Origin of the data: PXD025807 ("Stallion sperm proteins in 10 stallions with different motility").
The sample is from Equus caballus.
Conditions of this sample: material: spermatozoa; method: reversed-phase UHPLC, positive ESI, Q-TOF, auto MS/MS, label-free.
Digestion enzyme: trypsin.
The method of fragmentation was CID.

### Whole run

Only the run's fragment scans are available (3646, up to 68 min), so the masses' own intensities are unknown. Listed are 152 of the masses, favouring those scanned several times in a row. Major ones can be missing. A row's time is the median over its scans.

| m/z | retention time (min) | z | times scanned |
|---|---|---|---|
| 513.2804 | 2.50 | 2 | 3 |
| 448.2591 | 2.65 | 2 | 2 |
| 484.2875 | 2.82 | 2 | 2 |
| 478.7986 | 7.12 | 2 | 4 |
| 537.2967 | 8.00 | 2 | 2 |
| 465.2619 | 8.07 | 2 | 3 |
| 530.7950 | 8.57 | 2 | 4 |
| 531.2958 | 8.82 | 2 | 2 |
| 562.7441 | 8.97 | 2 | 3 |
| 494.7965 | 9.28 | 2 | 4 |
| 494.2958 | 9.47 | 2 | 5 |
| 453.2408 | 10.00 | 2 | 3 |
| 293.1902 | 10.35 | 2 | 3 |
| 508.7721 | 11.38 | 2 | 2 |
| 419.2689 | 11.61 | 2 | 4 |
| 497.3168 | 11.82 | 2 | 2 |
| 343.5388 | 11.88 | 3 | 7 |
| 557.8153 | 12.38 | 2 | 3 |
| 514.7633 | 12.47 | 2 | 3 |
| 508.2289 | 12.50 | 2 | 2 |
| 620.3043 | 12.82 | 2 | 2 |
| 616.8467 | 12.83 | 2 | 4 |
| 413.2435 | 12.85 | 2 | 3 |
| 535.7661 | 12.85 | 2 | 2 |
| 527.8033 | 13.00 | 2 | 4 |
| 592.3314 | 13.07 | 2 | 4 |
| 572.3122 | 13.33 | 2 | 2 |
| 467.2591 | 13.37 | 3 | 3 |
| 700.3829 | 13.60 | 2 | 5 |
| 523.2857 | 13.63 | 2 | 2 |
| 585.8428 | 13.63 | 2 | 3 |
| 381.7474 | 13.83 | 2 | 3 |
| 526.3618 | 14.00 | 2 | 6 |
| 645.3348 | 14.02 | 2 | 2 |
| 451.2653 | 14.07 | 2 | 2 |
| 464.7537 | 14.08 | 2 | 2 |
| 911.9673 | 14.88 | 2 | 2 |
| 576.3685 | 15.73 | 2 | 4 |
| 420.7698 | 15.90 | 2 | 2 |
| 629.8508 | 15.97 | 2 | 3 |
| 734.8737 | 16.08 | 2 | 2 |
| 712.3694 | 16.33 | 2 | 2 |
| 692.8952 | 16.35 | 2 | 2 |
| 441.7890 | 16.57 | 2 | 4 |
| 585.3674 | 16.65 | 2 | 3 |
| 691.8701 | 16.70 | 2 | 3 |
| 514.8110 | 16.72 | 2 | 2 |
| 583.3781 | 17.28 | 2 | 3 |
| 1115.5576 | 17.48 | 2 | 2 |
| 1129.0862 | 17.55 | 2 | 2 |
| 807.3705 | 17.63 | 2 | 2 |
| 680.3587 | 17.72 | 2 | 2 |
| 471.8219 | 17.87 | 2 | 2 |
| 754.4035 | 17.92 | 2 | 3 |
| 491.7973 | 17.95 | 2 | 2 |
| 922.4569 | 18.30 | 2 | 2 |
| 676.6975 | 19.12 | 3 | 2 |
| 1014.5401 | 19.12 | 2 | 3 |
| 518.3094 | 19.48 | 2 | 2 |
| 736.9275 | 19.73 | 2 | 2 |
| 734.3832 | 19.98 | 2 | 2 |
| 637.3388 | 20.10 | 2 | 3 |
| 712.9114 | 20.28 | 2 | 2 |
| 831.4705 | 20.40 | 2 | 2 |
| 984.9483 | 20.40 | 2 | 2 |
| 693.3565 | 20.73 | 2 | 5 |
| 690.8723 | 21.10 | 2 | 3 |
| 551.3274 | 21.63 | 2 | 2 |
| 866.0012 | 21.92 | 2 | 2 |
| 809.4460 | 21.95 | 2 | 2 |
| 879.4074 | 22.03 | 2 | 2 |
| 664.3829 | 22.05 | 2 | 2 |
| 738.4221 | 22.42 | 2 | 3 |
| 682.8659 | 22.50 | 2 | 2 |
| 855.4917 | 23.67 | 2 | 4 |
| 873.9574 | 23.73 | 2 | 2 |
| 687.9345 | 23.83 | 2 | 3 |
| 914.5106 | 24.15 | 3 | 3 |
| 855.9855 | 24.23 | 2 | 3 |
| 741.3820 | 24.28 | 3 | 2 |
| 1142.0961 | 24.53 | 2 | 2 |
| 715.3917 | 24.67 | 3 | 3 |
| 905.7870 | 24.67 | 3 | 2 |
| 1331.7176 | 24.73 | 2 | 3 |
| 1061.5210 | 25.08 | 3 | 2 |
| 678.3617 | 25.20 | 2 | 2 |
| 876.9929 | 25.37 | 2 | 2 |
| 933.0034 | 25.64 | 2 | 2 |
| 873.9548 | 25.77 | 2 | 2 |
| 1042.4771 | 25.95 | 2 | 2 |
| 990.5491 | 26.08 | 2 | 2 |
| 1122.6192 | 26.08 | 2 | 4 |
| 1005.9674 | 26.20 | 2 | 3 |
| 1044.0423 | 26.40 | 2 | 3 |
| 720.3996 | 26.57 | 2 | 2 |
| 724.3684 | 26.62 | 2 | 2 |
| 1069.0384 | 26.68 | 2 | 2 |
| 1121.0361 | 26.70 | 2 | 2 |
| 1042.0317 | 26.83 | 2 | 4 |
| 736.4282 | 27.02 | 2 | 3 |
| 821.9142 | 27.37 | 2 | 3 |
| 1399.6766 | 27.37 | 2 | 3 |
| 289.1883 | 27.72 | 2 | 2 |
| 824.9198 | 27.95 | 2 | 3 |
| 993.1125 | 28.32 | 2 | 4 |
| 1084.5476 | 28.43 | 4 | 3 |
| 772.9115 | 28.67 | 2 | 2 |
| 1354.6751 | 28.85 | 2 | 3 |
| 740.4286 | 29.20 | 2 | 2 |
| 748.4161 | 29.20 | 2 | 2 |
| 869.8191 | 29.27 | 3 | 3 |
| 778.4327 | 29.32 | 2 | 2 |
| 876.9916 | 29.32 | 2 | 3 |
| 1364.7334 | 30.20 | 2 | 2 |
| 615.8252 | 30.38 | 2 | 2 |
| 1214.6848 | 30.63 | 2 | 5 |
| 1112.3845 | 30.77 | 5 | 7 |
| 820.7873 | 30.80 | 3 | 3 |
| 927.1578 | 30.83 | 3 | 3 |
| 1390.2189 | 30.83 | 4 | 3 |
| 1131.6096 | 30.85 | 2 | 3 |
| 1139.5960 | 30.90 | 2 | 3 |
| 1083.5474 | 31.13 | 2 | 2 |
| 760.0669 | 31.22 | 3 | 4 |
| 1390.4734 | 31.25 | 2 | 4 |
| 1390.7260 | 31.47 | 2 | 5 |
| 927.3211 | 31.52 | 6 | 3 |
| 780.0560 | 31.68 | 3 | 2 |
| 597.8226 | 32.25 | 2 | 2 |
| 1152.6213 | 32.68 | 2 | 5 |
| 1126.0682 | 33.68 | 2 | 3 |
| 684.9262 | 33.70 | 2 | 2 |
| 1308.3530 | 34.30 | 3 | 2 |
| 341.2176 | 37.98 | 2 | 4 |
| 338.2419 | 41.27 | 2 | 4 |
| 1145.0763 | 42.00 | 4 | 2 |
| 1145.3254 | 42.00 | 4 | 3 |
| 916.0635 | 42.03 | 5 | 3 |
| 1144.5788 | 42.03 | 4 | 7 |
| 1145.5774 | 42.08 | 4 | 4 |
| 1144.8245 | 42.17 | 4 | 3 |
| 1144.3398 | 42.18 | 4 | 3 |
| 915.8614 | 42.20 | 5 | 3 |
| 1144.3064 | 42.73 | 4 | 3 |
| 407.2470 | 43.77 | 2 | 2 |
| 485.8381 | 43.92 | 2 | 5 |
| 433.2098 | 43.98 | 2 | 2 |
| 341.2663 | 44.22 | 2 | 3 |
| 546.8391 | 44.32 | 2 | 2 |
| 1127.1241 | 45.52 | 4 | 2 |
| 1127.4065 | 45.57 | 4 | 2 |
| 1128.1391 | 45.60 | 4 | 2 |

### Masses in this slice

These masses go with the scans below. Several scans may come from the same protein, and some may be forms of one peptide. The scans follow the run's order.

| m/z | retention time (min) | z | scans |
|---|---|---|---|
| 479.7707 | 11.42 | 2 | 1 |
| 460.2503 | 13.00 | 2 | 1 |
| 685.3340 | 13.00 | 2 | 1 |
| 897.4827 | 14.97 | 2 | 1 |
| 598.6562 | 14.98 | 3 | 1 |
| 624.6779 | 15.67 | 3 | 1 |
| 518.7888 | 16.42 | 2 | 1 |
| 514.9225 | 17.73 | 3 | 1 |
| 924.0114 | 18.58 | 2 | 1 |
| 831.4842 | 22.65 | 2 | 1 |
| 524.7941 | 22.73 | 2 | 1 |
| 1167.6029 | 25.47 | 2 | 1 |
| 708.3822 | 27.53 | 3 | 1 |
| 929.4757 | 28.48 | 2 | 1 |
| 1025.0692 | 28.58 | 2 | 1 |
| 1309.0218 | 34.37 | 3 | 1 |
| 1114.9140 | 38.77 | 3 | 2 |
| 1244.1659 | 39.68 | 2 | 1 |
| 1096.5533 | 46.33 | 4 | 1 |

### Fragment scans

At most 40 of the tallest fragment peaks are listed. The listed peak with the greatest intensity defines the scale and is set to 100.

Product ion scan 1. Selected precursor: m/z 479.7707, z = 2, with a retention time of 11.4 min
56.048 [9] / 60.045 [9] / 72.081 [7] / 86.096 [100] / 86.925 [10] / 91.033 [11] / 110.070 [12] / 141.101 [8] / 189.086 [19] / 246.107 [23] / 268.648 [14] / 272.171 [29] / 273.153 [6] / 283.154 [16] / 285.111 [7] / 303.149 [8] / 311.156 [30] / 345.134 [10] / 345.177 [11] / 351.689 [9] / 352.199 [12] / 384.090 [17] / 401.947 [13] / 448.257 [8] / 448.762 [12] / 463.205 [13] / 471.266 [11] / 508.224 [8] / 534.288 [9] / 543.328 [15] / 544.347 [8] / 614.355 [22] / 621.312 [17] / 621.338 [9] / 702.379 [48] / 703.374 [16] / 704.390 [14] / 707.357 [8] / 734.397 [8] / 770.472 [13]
Proposed sequence: TSGVAPTLGR, 90%
Protein: IQ domain-containing protein N (A0A9L0S995)
Fragment ions: immonium S = 60.05 | immonium V = 72.08 | immonium L/I = 86.10 | b2 = 189.09 | b3 = 246.11 | y5++ = 272.17 | b4 = 345.18 | y5 = 543.33 | y6 = 614.36

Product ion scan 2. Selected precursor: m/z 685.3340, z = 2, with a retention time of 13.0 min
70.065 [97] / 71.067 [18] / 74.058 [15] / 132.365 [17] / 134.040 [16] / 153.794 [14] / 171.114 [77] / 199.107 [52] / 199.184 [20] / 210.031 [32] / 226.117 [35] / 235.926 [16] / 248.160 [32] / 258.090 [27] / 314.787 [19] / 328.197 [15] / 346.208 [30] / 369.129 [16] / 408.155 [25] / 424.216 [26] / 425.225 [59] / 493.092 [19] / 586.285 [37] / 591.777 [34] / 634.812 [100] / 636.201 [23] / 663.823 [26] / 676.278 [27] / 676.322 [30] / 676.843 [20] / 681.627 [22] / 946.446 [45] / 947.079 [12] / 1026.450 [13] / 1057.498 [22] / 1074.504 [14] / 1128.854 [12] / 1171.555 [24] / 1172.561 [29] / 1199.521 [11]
Proposed sequence: TPPQPC(cam)PAAAMTK, 90%
Protein: IQ domain-containing protein N (A0A9L0S995)
Fragment ions: immonium P = 70.07 | a2 = 171.11 | b2 = 199.11 | int(PQ) = 226.12 | y2 = 248.16 | int(PC(cam)) = 258.09 | b4 = 424.22 | y11++ = 586.29 | y12++ = 634.81 | p-H2O++ = 676.32 | y9 = 946.45 | y10 = 1074.50 | y11 = 1171.56 | y11 iso1 = 1172.56

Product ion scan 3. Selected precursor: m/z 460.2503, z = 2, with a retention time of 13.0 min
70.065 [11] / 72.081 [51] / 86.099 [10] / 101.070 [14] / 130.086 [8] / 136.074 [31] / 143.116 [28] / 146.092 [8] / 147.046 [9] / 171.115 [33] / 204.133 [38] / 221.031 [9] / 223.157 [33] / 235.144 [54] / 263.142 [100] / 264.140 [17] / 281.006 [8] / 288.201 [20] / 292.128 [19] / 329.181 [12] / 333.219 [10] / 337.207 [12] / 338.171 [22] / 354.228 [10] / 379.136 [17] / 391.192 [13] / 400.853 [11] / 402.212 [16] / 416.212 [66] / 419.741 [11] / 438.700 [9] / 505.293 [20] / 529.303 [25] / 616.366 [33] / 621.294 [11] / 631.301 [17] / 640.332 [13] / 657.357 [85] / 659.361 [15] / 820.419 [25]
Proposed sequence: VYQLPDGK, 99%
Protein: Actin related protein T3 (ACTRT3, A0A3Q2HJJ5)
Fragment ions: immonium P = 70.07 | immonium V = 72.08 | immonium L/I = 86.10 | immonium Q = 101.07 | y1-NH3 = 130.09 | immonium Y = 136.07 | y2 = 204.13 | a2 = 235.14 | b2 = 263.14 | int(YQ) = 292.13 | y6++ = 329.18 | b3 = 391.19 | y4 = 416.21 | y5 = 529.30 | y6-NH3 = 640.33 | y6 = 657.36 | y7 = 820.42

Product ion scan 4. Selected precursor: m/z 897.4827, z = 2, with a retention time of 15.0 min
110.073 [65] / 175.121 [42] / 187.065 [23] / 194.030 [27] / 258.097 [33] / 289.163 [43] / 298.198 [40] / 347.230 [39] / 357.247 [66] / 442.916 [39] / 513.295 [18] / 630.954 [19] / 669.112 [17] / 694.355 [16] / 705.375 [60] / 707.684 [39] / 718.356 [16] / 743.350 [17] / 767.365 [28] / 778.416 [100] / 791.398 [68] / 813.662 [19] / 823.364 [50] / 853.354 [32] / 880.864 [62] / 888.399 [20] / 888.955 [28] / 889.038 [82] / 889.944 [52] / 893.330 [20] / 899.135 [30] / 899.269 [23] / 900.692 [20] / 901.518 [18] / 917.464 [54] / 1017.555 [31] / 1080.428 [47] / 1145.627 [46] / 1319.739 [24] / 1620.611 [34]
Proposed sequence: VLGDAGHKVTVLEADNR, 90%
Protein: L-amino-acid oxidase (IL4I1, A0A5F5PJ15)
Fragment ions: immonium H = 110.07 | y1 = 175.12 | y2 = 289.16 | y13++ = 705.38 | b8 = 778.42 | y15++ = 791.40 | p-NH3++ = 888.96 | y8 = 917.46

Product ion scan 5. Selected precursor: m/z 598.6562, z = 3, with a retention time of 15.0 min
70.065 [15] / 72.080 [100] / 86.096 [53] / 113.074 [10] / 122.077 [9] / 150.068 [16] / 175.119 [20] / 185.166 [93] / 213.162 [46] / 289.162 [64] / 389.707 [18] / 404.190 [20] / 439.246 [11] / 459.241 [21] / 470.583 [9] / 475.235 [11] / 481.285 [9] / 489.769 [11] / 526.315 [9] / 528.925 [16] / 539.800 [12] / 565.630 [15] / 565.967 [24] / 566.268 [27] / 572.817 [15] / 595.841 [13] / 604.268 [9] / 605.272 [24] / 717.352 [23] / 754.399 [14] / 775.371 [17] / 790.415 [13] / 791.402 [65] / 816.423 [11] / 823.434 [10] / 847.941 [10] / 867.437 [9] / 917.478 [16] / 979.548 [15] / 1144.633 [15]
Same neutral mass as scan 4, at another charge and at about the same time. The peaks in common include that scan's y1, y2, y8 and y15++.
Proposed sequence: VLGDAGHKVTVLEADNR, 99%
Protein: L-amino-acid oxidase (IL4I1, A0A5F5PJ15)
Fragment ions: immonium V = 72.08 | immonium L/I = 86.10 | y1 = 175.12 | a2 = 185.17 | b2 = 213.16 | y2 = 289.16 | b8++ = 389.71 | y3 = 404.19 | b9++ = 439.25 | y8++ = 459.24 | y4 = 475.24 | b10++ = 489.77 | y16+++ = 565.63 | y16+++ iso1 = 565.97 | y10++ = 572.82 | b12++ = 595.84 | y5 = 604.27 | y6 = 717.35 | y15++ = 791.40 | y7 = 816.42 | y16++ = 847.94 | y8 = 917.48 | y10 = 1144.63

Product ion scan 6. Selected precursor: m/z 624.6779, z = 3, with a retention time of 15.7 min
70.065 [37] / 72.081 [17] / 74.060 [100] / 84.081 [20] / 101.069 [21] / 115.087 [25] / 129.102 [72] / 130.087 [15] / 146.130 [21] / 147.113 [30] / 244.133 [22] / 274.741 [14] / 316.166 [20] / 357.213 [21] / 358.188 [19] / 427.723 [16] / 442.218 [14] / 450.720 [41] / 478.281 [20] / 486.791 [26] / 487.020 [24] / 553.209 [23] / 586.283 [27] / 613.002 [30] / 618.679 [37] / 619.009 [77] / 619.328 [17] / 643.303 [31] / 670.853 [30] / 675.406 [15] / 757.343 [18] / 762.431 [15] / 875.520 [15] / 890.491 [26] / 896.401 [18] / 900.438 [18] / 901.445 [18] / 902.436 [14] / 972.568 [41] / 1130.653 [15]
Proposed sequence: KDAEAAGVGTPLSTAIDKK, 99%
Protein: Cylicin N-terminal domain-containing protein (LOC100062681, A0A3Q2IFN4)
Fragment ions: immonium P = 70.07 | immonium V = 72.08 | y1++ = 74.06 | immonium K-NH3 = 84.08 | y1-H2O = 129.10 | y1-NH3 = 130.09 | y1 = 147.11 | b2 = 244.13 | int(IDK) = 357.21 | b10-NH3++ = 442.22 | b10++ = 450.72 | y9-NH3++ = 478.28 | y9++ = 486.79 | b6 = 586.28 | p-H2O+++ = 618.68 | p-NH3+++ = 619.01 | b7 = 643.30 | y6 = 675.41 | y7 = 762.43 | y8 = 875.52 | b10 = 900.44 | b10 iso1 = 901.45 | y9 = 972.57 | y11 = 1130.65

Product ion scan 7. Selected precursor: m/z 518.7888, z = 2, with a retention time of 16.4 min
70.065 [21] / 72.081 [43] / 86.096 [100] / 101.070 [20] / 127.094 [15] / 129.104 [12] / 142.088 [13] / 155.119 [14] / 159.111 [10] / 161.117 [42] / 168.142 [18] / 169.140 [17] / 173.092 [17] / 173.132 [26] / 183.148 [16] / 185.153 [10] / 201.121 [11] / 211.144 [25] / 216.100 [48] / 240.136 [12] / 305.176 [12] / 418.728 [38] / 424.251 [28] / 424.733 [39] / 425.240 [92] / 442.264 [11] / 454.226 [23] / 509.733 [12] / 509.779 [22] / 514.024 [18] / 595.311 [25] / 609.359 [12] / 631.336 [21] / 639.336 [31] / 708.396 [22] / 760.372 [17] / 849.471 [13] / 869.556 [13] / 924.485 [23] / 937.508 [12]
Proposed sequence: ISQLYGDLK, 90%
Protein: Succinate dehydrogenase [ubiquinone] flavoprotein subunit, mitochondrial (SDHA, A0A3Q2LMT8)
Fragment ions: immonium L/I = 86.10 | immonium Q = 101.07 | b2 = 201.12 | y7++ = 418.73 | b4-H2O = 424.25 | b4-NH3 = 425.24 | b4 = 442.26 | p-H2O++ = 509.78 | y5 = 595.31 | y6 = 708.40

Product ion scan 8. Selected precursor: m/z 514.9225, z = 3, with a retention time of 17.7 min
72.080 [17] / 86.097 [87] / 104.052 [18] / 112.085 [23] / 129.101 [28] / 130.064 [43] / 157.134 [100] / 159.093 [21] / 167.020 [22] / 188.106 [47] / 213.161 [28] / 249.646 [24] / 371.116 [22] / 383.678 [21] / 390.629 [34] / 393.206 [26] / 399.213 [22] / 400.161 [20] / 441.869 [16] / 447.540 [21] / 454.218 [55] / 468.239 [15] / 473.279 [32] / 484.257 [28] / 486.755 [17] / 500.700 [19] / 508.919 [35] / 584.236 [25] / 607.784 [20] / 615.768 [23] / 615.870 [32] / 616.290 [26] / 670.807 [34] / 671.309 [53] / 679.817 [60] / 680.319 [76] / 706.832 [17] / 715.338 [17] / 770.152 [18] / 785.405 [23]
Proposed sequence: LAQSN(deam)GWGVMVSHR, 30%
Protein: phosphopyruvate hydratase (ENO1, A0A3Q2IEM4), if the peptide is right
Fragment ions: immonium V = 72.08 | immonium L/I = 86.10 | immonium M = 104.05 | a2 = 157.13 | immonium W = 159.09 | y4++ = 249.65 | y7++ = 393.21 | y3 = 399.21 | p-H2O+++ = 508.92 | y12-H2O++ = 670.81 | y12-NH3++ = 671.31 | y12++ = 679.82 | y12++ iso1 = 680.32 | y13-NH3++ = 706.83 | y13++ = 715.34 | y7 = 785.41

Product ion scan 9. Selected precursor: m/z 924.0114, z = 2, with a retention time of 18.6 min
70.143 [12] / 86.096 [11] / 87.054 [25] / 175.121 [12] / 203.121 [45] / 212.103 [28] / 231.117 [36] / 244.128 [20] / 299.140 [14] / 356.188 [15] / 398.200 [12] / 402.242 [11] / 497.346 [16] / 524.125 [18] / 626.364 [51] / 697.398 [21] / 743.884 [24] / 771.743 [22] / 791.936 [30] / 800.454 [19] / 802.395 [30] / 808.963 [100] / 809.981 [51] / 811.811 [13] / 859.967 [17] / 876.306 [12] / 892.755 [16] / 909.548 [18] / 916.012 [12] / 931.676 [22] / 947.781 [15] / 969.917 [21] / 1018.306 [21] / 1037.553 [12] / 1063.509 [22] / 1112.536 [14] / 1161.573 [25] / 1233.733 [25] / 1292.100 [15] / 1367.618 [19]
Proposed sequence: MVPANTPVQVIAPPERK, 90%
Protein: Actin related protein T3 (ACTRT3, A0A3Q2HJJ5)
Fragment ions: immonium L/I = 86.10 | immonium N = 87.05 | a2 = 203.12 | b2 = 231.12 | y5 = 626.36 | y6 = 697.40 | y15-NH3++ = 800.45 | y15++ = 808.96 | y8 = 909.55 | b10 = 1037.55 | y11 = 1233.73

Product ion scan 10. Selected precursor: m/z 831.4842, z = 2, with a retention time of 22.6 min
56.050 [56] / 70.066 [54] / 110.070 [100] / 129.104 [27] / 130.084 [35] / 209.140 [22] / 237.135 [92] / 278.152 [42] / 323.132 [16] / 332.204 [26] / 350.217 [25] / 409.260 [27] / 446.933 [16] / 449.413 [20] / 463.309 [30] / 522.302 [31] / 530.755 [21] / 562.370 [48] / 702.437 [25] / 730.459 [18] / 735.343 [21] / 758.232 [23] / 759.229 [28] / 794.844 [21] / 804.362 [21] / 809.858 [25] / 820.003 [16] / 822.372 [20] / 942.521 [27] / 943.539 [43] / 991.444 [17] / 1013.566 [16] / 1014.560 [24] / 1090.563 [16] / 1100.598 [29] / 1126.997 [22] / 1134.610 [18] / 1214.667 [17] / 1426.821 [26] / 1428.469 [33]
Proposed sequence: HVIVLSAPDTVLIER, 90%
Protein: Adenylate kinase 8 (AK8, A0A9L0SF14)
Fragment ions: immonium P = 70.07 | immonium H = 110.07 | a2 = 209.14 | b2 = 237.14 | b3-H2O = 332.20 | b3 = 350.22 | b5 = 562.37 | b7-H2O = 702.44 | y6 = 730.46 | y8 = 942.52 | y9 = 1013.57 | y10 = 1100.60

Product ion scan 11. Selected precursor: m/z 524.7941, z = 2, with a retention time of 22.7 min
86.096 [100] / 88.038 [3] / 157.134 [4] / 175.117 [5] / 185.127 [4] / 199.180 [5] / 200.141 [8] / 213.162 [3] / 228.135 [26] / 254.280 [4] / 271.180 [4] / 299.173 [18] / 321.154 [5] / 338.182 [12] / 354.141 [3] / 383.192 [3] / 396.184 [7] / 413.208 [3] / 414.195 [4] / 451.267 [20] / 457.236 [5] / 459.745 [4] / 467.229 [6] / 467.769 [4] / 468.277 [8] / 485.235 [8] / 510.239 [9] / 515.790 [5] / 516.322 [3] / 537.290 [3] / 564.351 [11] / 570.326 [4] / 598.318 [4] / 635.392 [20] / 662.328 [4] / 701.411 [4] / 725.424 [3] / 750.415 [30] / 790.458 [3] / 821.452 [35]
Proposed sequence: GGIADALLYR, 99%
Protein: Cytochrome c oxidase subunit 7A2, mitochondrial (COX7A2, A0A9L0RJM5)
Fragment ions: immonium L/I = 86.10 | int(IA-CO) = 157.13 | y1 = 175.12 | int(IA) = 185.13 | a3 = 200.14 | b3 = 228.14 | b4 = 299.17 | y2-NH3 = 321.15 | y2 = 338.18 | b5-H2O = 396.18 | b5 = 414.20 | y3 = 451.27 | b6-H2O = 467.23 | y8++ = 467.77 | b6 = 485.24 | p-H2O++ = 515.79 | y4 = 564.35 | a7 = 570.33 | b7 = 598.32 | y5 = 635.39 | y6 = 750.42 | y7 = 821.45

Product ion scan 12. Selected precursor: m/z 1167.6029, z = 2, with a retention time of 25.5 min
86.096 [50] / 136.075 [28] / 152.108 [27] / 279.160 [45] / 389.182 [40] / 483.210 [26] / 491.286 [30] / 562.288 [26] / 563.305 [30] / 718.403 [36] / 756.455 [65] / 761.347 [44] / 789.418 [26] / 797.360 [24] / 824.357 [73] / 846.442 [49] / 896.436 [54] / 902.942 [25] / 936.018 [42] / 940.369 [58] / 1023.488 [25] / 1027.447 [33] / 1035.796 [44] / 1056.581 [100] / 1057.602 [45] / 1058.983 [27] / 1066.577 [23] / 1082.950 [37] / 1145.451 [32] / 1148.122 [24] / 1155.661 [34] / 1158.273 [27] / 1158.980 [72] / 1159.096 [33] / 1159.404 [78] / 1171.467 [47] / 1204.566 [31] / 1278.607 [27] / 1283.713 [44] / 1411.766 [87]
Proposed sequence: NFYGGN(deam)GIVGAQVPLGAGVALAC(cam)K, 75%; or N(deam)FYGGNGIVGAQVPLGAGVALAC(cam)K, 10%
Protein: Pyruvate dehydrogenase E1 component subunit alpha (PDHA2, A0A5F5PZG6)
Fragment ions (first sequence): immonium L/I = 86.10 | immonium Y = 136.08 | y8 = 789.42 | b8 = 824.36 | y9 = 846.44 | y11 = 1056.58 | y12 = 1155.66 | p-NH3++ = 1159.10 | b13 = 1278.61 | y13 = 1283.71 | y15 = 1411.77

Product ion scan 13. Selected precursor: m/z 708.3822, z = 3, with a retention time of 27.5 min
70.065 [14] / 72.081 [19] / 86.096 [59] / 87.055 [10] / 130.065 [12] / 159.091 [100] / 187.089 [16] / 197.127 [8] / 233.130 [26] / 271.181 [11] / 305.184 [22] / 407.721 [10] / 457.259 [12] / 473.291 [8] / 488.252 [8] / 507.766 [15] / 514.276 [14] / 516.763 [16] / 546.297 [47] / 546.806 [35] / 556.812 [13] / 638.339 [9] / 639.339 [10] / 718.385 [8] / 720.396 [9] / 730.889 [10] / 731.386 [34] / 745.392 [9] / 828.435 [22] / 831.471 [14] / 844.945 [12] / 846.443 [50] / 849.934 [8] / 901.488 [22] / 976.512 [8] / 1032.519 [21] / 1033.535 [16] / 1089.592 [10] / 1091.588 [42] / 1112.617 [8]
Proposed sequence: RPGVYTATWPYLNWIASK, 90%
Protein: Acrosin (ACR, F6ZRT9)
Fragment ions: immonium P = 70.07 | immonium V = 72.08 | immonium L/I = 86.10 | immonium N = 87.06 | immonium W = 159.09 | y3 = 305.18 | y7-NH3++ = 407.72 | int(PYLN) = 488.25 | b9-H2O++ = 507.77 | b9++ = 516.76 | y9++ = 546.30 | y10++ = 639.34 | y6 = 718.39 | b7 = 745.39 | b8-H2O = 828.44 | y7 = 831.47 | b8 = 846.44 | y8-H2O = 976.51 | b9 = 1032.52 | y9 = 1091.59

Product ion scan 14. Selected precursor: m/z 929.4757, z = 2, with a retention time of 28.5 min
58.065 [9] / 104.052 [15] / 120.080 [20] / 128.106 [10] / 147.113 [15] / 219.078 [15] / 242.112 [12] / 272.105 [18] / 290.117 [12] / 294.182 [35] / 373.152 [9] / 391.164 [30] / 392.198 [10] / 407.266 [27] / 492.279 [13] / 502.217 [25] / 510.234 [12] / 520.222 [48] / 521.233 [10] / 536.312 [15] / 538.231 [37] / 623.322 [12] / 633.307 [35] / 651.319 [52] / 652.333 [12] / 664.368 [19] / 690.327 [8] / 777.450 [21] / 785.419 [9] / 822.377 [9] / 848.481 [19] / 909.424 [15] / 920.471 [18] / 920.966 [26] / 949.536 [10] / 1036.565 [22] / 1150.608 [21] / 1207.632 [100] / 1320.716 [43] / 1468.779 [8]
Proposed sequence: MSATFIGNSTAIQELFK, 60%; or M(ox)AATFIGNSTAIQELFK, 35%
Protein: Tubulin beta chain (TUBB4A, A0A3Q2H3R5), if the peptide is right
Fragment ions (first sequence): immonium M = 104.05 | immonium F = 120.08 | y1 = 147.11 | b2 = 219.08 | b3-H2O = 272.11 | b3 = 290.12 | y2 = 294.18 | b4-H2O = 373.15 | b4 = 391.16 | y3 = 407.27 | b5-H2O = 520.22 | y4 = 536.31 | b5 = 538.23 | a6 = 623.32 | b6-H2O = 633.31 | b6 = 651.32 | y5 = 664.37 | b7-H2O = 690.33 | y6 = 777.45 | b8 = 822.38 | y7 = 848.48 | b9 = 909.42 | p-H2O++ = 920.47 | p-NH3++ = 920.97 | y8 = 949.54 | y9 = 1036.57 | y10 = 1150.61 | y11 = 1207.63 | y12 = 1320.72

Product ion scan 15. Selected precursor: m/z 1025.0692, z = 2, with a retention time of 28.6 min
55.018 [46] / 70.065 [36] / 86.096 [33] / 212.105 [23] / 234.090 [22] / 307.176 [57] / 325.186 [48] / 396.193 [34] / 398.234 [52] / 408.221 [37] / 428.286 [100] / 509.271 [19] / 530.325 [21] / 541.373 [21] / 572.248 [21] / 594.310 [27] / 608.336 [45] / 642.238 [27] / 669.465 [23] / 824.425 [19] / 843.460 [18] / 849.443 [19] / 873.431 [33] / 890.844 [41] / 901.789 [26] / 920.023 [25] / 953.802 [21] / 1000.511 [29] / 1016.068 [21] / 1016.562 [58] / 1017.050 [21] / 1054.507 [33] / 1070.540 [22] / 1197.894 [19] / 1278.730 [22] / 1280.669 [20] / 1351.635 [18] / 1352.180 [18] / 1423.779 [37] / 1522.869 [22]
Proposed sequence: NPLTTVEDSYLFKLPALK, 90%
Protein: LRRC37A/B like protein 1 C-terminal domain-containing protein (LOC100063851, A0A9L0T5T2)
Fragment ions: immonium P = 70.07 | immonium L/I = 86.10 | b2 = 212.11 | b3-H2O = 307.18 | b3 = 325.19 | b4-H2O = 408.22 | y4 = 428.29 | b5-H2O = 509.27 | y5 = 541.37 | b6-H2O = 608.34 | y6 = 669.47 | p-H2O++ = 1016.07 | p-NH3++ = 1016.56 | y12 = 1423.78 | y13 = 1522.87

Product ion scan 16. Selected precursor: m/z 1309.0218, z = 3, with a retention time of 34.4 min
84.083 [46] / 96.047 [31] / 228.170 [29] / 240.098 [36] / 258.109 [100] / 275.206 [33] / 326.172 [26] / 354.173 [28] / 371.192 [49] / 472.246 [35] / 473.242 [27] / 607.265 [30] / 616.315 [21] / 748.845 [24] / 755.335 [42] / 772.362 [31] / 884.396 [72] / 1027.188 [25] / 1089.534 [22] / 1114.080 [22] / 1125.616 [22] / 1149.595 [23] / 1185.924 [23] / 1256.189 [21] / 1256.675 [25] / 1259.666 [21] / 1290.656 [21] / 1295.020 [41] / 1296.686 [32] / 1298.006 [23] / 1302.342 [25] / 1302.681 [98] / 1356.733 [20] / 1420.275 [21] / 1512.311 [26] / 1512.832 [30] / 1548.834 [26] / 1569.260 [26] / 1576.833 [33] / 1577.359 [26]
Proposed sequence: unidentified

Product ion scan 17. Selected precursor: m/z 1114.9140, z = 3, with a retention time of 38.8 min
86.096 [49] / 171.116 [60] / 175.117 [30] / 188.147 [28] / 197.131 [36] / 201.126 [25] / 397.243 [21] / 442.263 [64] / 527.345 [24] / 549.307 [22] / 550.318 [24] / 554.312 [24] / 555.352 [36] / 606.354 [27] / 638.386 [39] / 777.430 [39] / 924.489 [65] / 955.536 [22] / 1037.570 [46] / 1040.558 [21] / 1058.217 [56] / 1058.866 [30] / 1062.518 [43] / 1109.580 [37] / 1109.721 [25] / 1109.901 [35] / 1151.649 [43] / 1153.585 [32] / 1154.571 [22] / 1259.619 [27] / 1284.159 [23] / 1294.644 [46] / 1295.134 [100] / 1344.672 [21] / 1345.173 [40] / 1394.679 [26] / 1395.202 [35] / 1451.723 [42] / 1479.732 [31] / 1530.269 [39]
Proposed sequence: VALTGLTVAEYFRDQEGQDVLLFIDNIFR, 90%
Protein: ATP synthase subunit beta (ATP5F1B, F6U187)
Fragment ions: immonium L/I = 86.10 | b2 = 171.12 | y1 = 175.12 | b5 = 442.26 | y4 = 549.31 | b6 = 555.35 | b7-H2O = 638.39 | y6 = 777.43 | y7 = 924.49 | b10 = 955.54 | y8 = 1037.57 | b21++ = 1153.59 | y21++ = 1294.64 | y21++ iso1 = 1295.13 | y23++ = 1394.68 | y25++ = 1479.73 | y26++ = 1530.27

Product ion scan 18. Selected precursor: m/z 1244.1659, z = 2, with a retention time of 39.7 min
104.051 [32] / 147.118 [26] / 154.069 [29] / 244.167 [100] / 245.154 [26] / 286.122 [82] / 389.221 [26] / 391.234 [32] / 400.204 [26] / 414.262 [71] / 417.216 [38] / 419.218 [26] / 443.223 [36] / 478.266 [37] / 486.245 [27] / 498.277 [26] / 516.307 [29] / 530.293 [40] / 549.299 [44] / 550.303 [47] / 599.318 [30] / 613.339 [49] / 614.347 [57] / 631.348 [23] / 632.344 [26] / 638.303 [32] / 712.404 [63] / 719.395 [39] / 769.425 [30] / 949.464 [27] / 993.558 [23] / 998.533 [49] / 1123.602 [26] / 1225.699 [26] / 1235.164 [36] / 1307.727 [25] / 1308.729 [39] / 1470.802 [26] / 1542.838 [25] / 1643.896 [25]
Proposed sequence: ATMILTVGGTAYAIYQLAVASFPK at M+1, 85%
Protein: Cytochrome c oxidase subunit 7A2, mitochondrial (COX7A2, A0A9L0RJM5)
Fragment ions: immonium M = 104.05 | y2 = 244.17 | b3-H2O = 286.12 | a4 = 389.22 | y3 = 391.23 | b4 = 417.22 | y4 = 478.27 | b5 = 530.29 | y5 = 549.30 | y5 iso1 = 550.30 | b6-H2O = 613.34 | b6-H2O iso1 = 614.35 | b6 = 631.35 | b7-H2O = 712.40 | y7 = 719.40 | b8-H2O = 769.43 | b11-H2O = 998.53 | y10 = 1123.60 | p-NH3++ = 1235.16 | y12 = 1307.73 | y12 iso1 = 1308.73 | y13 = 1470.80

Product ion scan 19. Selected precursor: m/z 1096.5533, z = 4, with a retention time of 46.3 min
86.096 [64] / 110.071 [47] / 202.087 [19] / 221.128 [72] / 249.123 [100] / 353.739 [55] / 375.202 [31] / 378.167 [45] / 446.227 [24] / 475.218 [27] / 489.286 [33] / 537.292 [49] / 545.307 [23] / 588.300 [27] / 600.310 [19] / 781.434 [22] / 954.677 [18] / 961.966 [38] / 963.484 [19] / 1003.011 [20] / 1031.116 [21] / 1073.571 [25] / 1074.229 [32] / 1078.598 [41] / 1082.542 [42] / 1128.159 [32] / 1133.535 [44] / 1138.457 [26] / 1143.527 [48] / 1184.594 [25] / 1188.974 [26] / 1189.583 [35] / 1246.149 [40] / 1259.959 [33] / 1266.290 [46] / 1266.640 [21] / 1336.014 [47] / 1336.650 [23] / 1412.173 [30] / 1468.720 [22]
Proposed sequence: TFEPLPFLQFINLGC(cam)NLLTELSFGTFQ(deam)AWHGMQFLHK, 30%; or TFEPLPFLQFINLGC(cam)NLLTELSFGTFQAWHGMQ(deam)FLHK, 25%; or TFEPLPFLQFINLGC(cam)N(deam)LLTELSFGTFQAWHGMQFLHK, 5%
Protein: LRRC37A/B like protein 1 C-terminal domain-containing protein (LOC100063851, A0A9L0T5T2), if the peptide is right
Fragment ions (first sequence): immonium L/I = 86.10 | immonium H = 110.07 | a2 = 221.13 | b2 = 249.12 | int(FIN) = 375.20 | b3 = 378.17 | b4 = 475.22 | b5 = 588.30 | y16++ = 961.97 | b9 = 1073.57 | y19++ = 1133.54 | y30+++ = 1184.59 | y34+++ = 1336.01 | y24++ = 1412.17 | y25++ = 1468.72

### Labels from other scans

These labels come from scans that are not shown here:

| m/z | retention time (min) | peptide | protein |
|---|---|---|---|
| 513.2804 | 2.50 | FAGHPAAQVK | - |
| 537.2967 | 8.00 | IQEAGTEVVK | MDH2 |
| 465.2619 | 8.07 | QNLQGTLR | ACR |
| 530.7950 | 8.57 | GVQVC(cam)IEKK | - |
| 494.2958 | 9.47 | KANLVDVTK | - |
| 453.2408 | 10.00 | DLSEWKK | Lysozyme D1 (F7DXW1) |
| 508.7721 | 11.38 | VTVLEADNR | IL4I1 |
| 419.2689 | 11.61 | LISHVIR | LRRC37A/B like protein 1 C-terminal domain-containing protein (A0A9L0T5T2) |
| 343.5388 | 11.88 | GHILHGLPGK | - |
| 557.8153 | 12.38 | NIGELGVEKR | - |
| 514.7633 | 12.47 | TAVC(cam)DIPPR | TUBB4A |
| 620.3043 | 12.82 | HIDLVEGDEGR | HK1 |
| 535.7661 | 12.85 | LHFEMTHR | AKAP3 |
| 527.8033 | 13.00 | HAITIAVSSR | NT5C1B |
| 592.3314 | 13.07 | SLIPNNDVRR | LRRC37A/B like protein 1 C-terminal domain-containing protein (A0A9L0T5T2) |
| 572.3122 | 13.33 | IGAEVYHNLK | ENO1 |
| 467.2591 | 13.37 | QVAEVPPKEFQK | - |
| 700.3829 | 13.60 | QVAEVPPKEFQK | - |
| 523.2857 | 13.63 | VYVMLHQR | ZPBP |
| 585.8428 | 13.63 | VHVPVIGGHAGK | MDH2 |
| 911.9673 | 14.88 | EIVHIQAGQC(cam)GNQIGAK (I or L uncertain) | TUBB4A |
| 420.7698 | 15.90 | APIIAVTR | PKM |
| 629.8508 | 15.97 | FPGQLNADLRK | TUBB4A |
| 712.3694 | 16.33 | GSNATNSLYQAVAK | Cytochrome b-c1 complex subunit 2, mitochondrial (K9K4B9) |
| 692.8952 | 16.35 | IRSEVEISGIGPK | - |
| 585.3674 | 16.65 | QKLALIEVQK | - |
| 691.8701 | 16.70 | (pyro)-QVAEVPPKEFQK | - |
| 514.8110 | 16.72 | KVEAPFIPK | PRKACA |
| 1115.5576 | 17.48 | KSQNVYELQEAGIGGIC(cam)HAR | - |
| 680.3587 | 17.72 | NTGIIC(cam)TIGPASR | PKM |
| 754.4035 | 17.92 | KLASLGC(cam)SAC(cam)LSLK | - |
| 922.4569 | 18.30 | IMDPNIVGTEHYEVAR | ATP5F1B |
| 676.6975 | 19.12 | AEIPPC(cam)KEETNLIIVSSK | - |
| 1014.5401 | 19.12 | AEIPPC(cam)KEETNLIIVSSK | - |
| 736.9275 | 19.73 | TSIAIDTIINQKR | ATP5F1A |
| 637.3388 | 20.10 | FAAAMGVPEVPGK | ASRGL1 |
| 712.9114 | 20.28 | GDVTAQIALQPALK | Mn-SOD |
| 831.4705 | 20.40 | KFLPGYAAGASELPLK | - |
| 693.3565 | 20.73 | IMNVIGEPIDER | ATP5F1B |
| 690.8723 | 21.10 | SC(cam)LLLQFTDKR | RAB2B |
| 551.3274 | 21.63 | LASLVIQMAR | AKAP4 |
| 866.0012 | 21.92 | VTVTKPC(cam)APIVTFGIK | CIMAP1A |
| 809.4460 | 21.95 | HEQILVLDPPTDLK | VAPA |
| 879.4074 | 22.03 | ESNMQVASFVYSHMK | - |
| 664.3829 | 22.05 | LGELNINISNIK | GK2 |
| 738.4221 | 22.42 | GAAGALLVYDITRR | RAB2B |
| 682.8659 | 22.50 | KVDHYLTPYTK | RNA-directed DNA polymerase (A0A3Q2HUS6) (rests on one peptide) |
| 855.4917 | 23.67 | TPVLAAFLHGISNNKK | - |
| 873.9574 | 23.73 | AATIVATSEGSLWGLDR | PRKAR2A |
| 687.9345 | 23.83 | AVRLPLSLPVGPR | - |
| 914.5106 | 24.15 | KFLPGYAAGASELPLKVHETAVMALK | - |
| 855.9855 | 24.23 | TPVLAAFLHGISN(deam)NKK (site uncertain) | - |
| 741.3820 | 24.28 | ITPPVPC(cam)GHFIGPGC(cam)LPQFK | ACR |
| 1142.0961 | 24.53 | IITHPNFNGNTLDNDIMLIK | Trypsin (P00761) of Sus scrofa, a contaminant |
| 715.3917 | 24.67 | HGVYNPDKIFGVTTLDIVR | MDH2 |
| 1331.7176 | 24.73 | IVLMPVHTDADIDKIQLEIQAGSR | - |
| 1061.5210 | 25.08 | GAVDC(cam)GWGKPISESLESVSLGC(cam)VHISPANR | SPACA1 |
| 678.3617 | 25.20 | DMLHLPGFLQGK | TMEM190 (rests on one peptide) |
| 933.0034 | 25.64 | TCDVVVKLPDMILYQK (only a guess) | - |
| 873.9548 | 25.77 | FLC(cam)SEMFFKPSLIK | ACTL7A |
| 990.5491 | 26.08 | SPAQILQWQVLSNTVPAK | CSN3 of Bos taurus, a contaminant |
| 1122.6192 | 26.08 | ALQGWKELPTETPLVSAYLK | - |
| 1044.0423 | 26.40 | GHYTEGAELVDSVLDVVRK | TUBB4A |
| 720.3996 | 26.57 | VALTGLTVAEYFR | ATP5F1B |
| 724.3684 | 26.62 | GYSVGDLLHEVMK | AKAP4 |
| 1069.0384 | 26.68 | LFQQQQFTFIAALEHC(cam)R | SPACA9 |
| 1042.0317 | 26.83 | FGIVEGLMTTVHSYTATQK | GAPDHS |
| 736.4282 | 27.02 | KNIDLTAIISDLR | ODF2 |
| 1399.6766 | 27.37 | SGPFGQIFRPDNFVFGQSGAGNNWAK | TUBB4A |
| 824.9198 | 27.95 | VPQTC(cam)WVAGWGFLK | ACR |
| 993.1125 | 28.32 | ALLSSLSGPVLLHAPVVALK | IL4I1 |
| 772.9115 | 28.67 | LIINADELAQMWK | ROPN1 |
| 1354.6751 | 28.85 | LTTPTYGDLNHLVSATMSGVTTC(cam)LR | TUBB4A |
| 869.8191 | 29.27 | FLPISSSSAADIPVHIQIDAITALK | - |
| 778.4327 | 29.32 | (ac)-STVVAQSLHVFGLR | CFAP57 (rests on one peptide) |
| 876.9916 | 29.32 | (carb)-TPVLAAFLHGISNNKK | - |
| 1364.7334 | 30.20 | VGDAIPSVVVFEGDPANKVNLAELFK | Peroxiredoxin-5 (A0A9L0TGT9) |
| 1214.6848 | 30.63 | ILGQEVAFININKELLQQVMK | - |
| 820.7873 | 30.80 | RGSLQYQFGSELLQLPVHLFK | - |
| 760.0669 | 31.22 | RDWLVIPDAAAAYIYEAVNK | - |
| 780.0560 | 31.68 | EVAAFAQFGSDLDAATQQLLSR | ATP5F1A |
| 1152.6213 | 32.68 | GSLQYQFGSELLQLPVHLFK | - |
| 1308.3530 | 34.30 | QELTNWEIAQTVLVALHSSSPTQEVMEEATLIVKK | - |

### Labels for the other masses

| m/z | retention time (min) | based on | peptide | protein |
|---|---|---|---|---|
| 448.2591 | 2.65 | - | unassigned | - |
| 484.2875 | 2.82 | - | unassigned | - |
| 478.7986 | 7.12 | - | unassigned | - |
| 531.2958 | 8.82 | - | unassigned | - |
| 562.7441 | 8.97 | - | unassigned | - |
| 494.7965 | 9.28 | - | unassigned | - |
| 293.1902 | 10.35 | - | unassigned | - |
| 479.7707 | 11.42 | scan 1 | TSGVAPTLGR | IQ domain-containing protein N (A0A9L0S995) |
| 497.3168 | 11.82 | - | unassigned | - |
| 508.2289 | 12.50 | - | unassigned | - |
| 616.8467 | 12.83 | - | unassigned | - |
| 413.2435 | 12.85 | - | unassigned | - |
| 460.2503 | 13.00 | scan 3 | VYQLPDGK | ACTRT3 |
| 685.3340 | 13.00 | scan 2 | TPPQPC(cam)PAAAMTK | IQ domain-containing protein N (A0A9L0S995) |
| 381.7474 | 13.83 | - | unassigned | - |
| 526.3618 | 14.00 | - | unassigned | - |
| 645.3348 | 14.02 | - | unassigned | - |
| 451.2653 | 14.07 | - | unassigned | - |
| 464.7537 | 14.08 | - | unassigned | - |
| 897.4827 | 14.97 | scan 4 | VLGDAGHKVTVLEADNR | IL4I1 |
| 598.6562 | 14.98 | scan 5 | VLGDAGHKVTVLEADNR | IL4I1 |
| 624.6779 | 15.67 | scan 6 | KDAEAAGVGTPLSTAIDKK | Cylicin N-terminal domain-containing protein (A0A3Q2IFN4) |
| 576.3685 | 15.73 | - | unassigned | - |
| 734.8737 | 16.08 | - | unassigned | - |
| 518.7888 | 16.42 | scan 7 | ISQLYGDLK | SDHA |
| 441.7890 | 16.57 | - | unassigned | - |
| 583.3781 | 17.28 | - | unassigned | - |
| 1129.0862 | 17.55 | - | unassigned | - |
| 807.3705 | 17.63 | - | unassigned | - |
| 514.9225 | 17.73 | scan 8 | LAQSN(deam)GWGVMVSHR (only a guess) | ENO1, if the peptide is right |
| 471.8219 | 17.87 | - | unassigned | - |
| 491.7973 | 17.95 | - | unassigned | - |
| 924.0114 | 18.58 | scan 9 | MVPANTPVQVIAPPERK | ACTRT3 |
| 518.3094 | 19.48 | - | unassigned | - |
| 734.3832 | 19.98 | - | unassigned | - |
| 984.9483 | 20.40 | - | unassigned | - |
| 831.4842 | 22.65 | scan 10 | HVIVLSAPDTVLIER | AK8 |
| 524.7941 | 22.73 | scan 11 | GGIADALLYR | COX7A2 |
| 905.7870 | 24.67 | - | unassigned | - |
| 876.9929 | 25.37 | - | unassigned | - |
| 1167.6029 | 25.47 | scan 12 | NFYGGN(deam)GIVGAQVPLGAGVALAC(cam)K (site uncertain) | PDHA2 |
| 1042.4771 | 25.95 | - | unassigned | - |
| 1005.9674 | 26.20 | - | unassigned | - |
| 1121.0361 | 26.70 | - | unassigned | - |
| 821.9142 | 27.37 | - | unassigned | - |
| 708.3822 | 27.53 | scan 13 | RPGVYTATWPYLNWIASK | ACR |
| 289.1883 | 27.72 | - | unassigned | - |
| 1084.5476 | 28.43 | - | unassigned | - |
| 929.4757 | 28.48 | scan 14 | MSATFIGNSTAIQELFK (uncertain) | TUBB4A, if the peptide is right |
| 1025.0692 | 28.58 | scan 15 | NPLTTVEDSYLFKLPALK | LRRC37A/B like protein 1 C-terminal domain-containing protein (A0A9L0T5T2) |
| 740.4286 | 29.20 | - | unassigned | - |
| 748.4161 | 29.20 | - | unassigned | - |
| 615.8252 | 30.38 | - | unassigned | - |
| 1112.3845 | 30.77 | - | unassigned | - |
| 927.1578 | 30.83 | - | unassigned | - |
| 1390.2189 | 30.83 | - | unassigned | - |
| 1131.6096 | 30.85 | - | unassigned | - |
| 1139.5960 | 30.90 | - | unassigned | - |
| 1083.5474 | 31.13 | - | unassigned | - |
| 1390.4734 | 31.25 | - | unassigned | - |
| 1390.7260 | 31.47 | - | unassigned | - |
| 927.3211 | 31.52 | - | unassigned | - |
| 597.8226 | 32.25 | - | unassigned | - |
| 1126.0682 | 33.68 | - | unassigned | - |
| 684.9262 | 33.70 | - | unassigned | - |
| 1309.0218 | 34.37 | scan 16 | unassigned | - |
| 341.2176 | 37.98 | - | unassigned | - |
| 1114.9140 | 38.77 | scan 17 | VALTGLTVAEYFRDQEGQDVLLFIDNIFR | ATP5F1B |
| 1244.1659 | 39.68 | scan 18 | ATMILTVGGTAYAIYQLAVASFPK at M+1 | COX7A2 |
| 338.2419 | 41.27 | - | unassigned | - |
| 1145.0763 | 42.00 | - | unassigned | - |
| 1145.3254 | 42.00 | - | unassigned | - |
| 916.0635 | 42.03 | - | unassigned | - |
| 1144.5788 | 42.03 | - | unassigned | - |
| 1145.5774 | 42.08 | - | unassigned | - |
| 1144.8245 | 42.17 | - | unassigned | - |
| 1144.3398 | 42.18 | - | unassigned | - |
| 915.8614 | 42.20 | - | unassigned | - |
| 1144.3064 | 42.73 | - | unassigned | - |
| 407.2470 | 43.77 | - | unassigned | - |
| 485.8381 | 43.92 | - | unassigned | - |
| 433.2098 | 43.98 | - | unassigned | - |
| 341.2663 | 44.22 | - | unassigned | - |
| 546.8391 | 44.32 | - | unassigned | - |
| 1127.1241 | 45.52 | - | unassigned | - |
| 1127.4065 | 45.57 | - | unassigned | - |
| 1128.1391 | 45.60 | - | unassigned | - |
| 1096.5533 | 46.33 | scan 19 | TFEPLPFLQFINLGC(cam)NLLTELSFGTFQ(deam)AWHGMQFLHK (only a guess) | LRRC37A/B like protein 1 C-terminal domain-containing protein (A0A9L0T5T2), if the peptide is right |

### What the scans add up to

- Scans 1 and 2: 2 peptides of IQ domain-containing protein N (A0A9L0S995). These scans cover residues 343-355 and 1791-1800 of its 3469 residues.
- Scans 3 and 9: 2 peptides of Actin related protein T3 (ACTRT3, A0A3Q2HJJ5). These scans cover residues 236-243 and 317-333 of its 372 residues.
- Scans 11 and 18: 2 peptides of Cytochrome c oxidase subunit 7A2, mitochondrial (COX7A2, A0A9L0RJM5). These scans cover residues 79-112 of its 115 residues.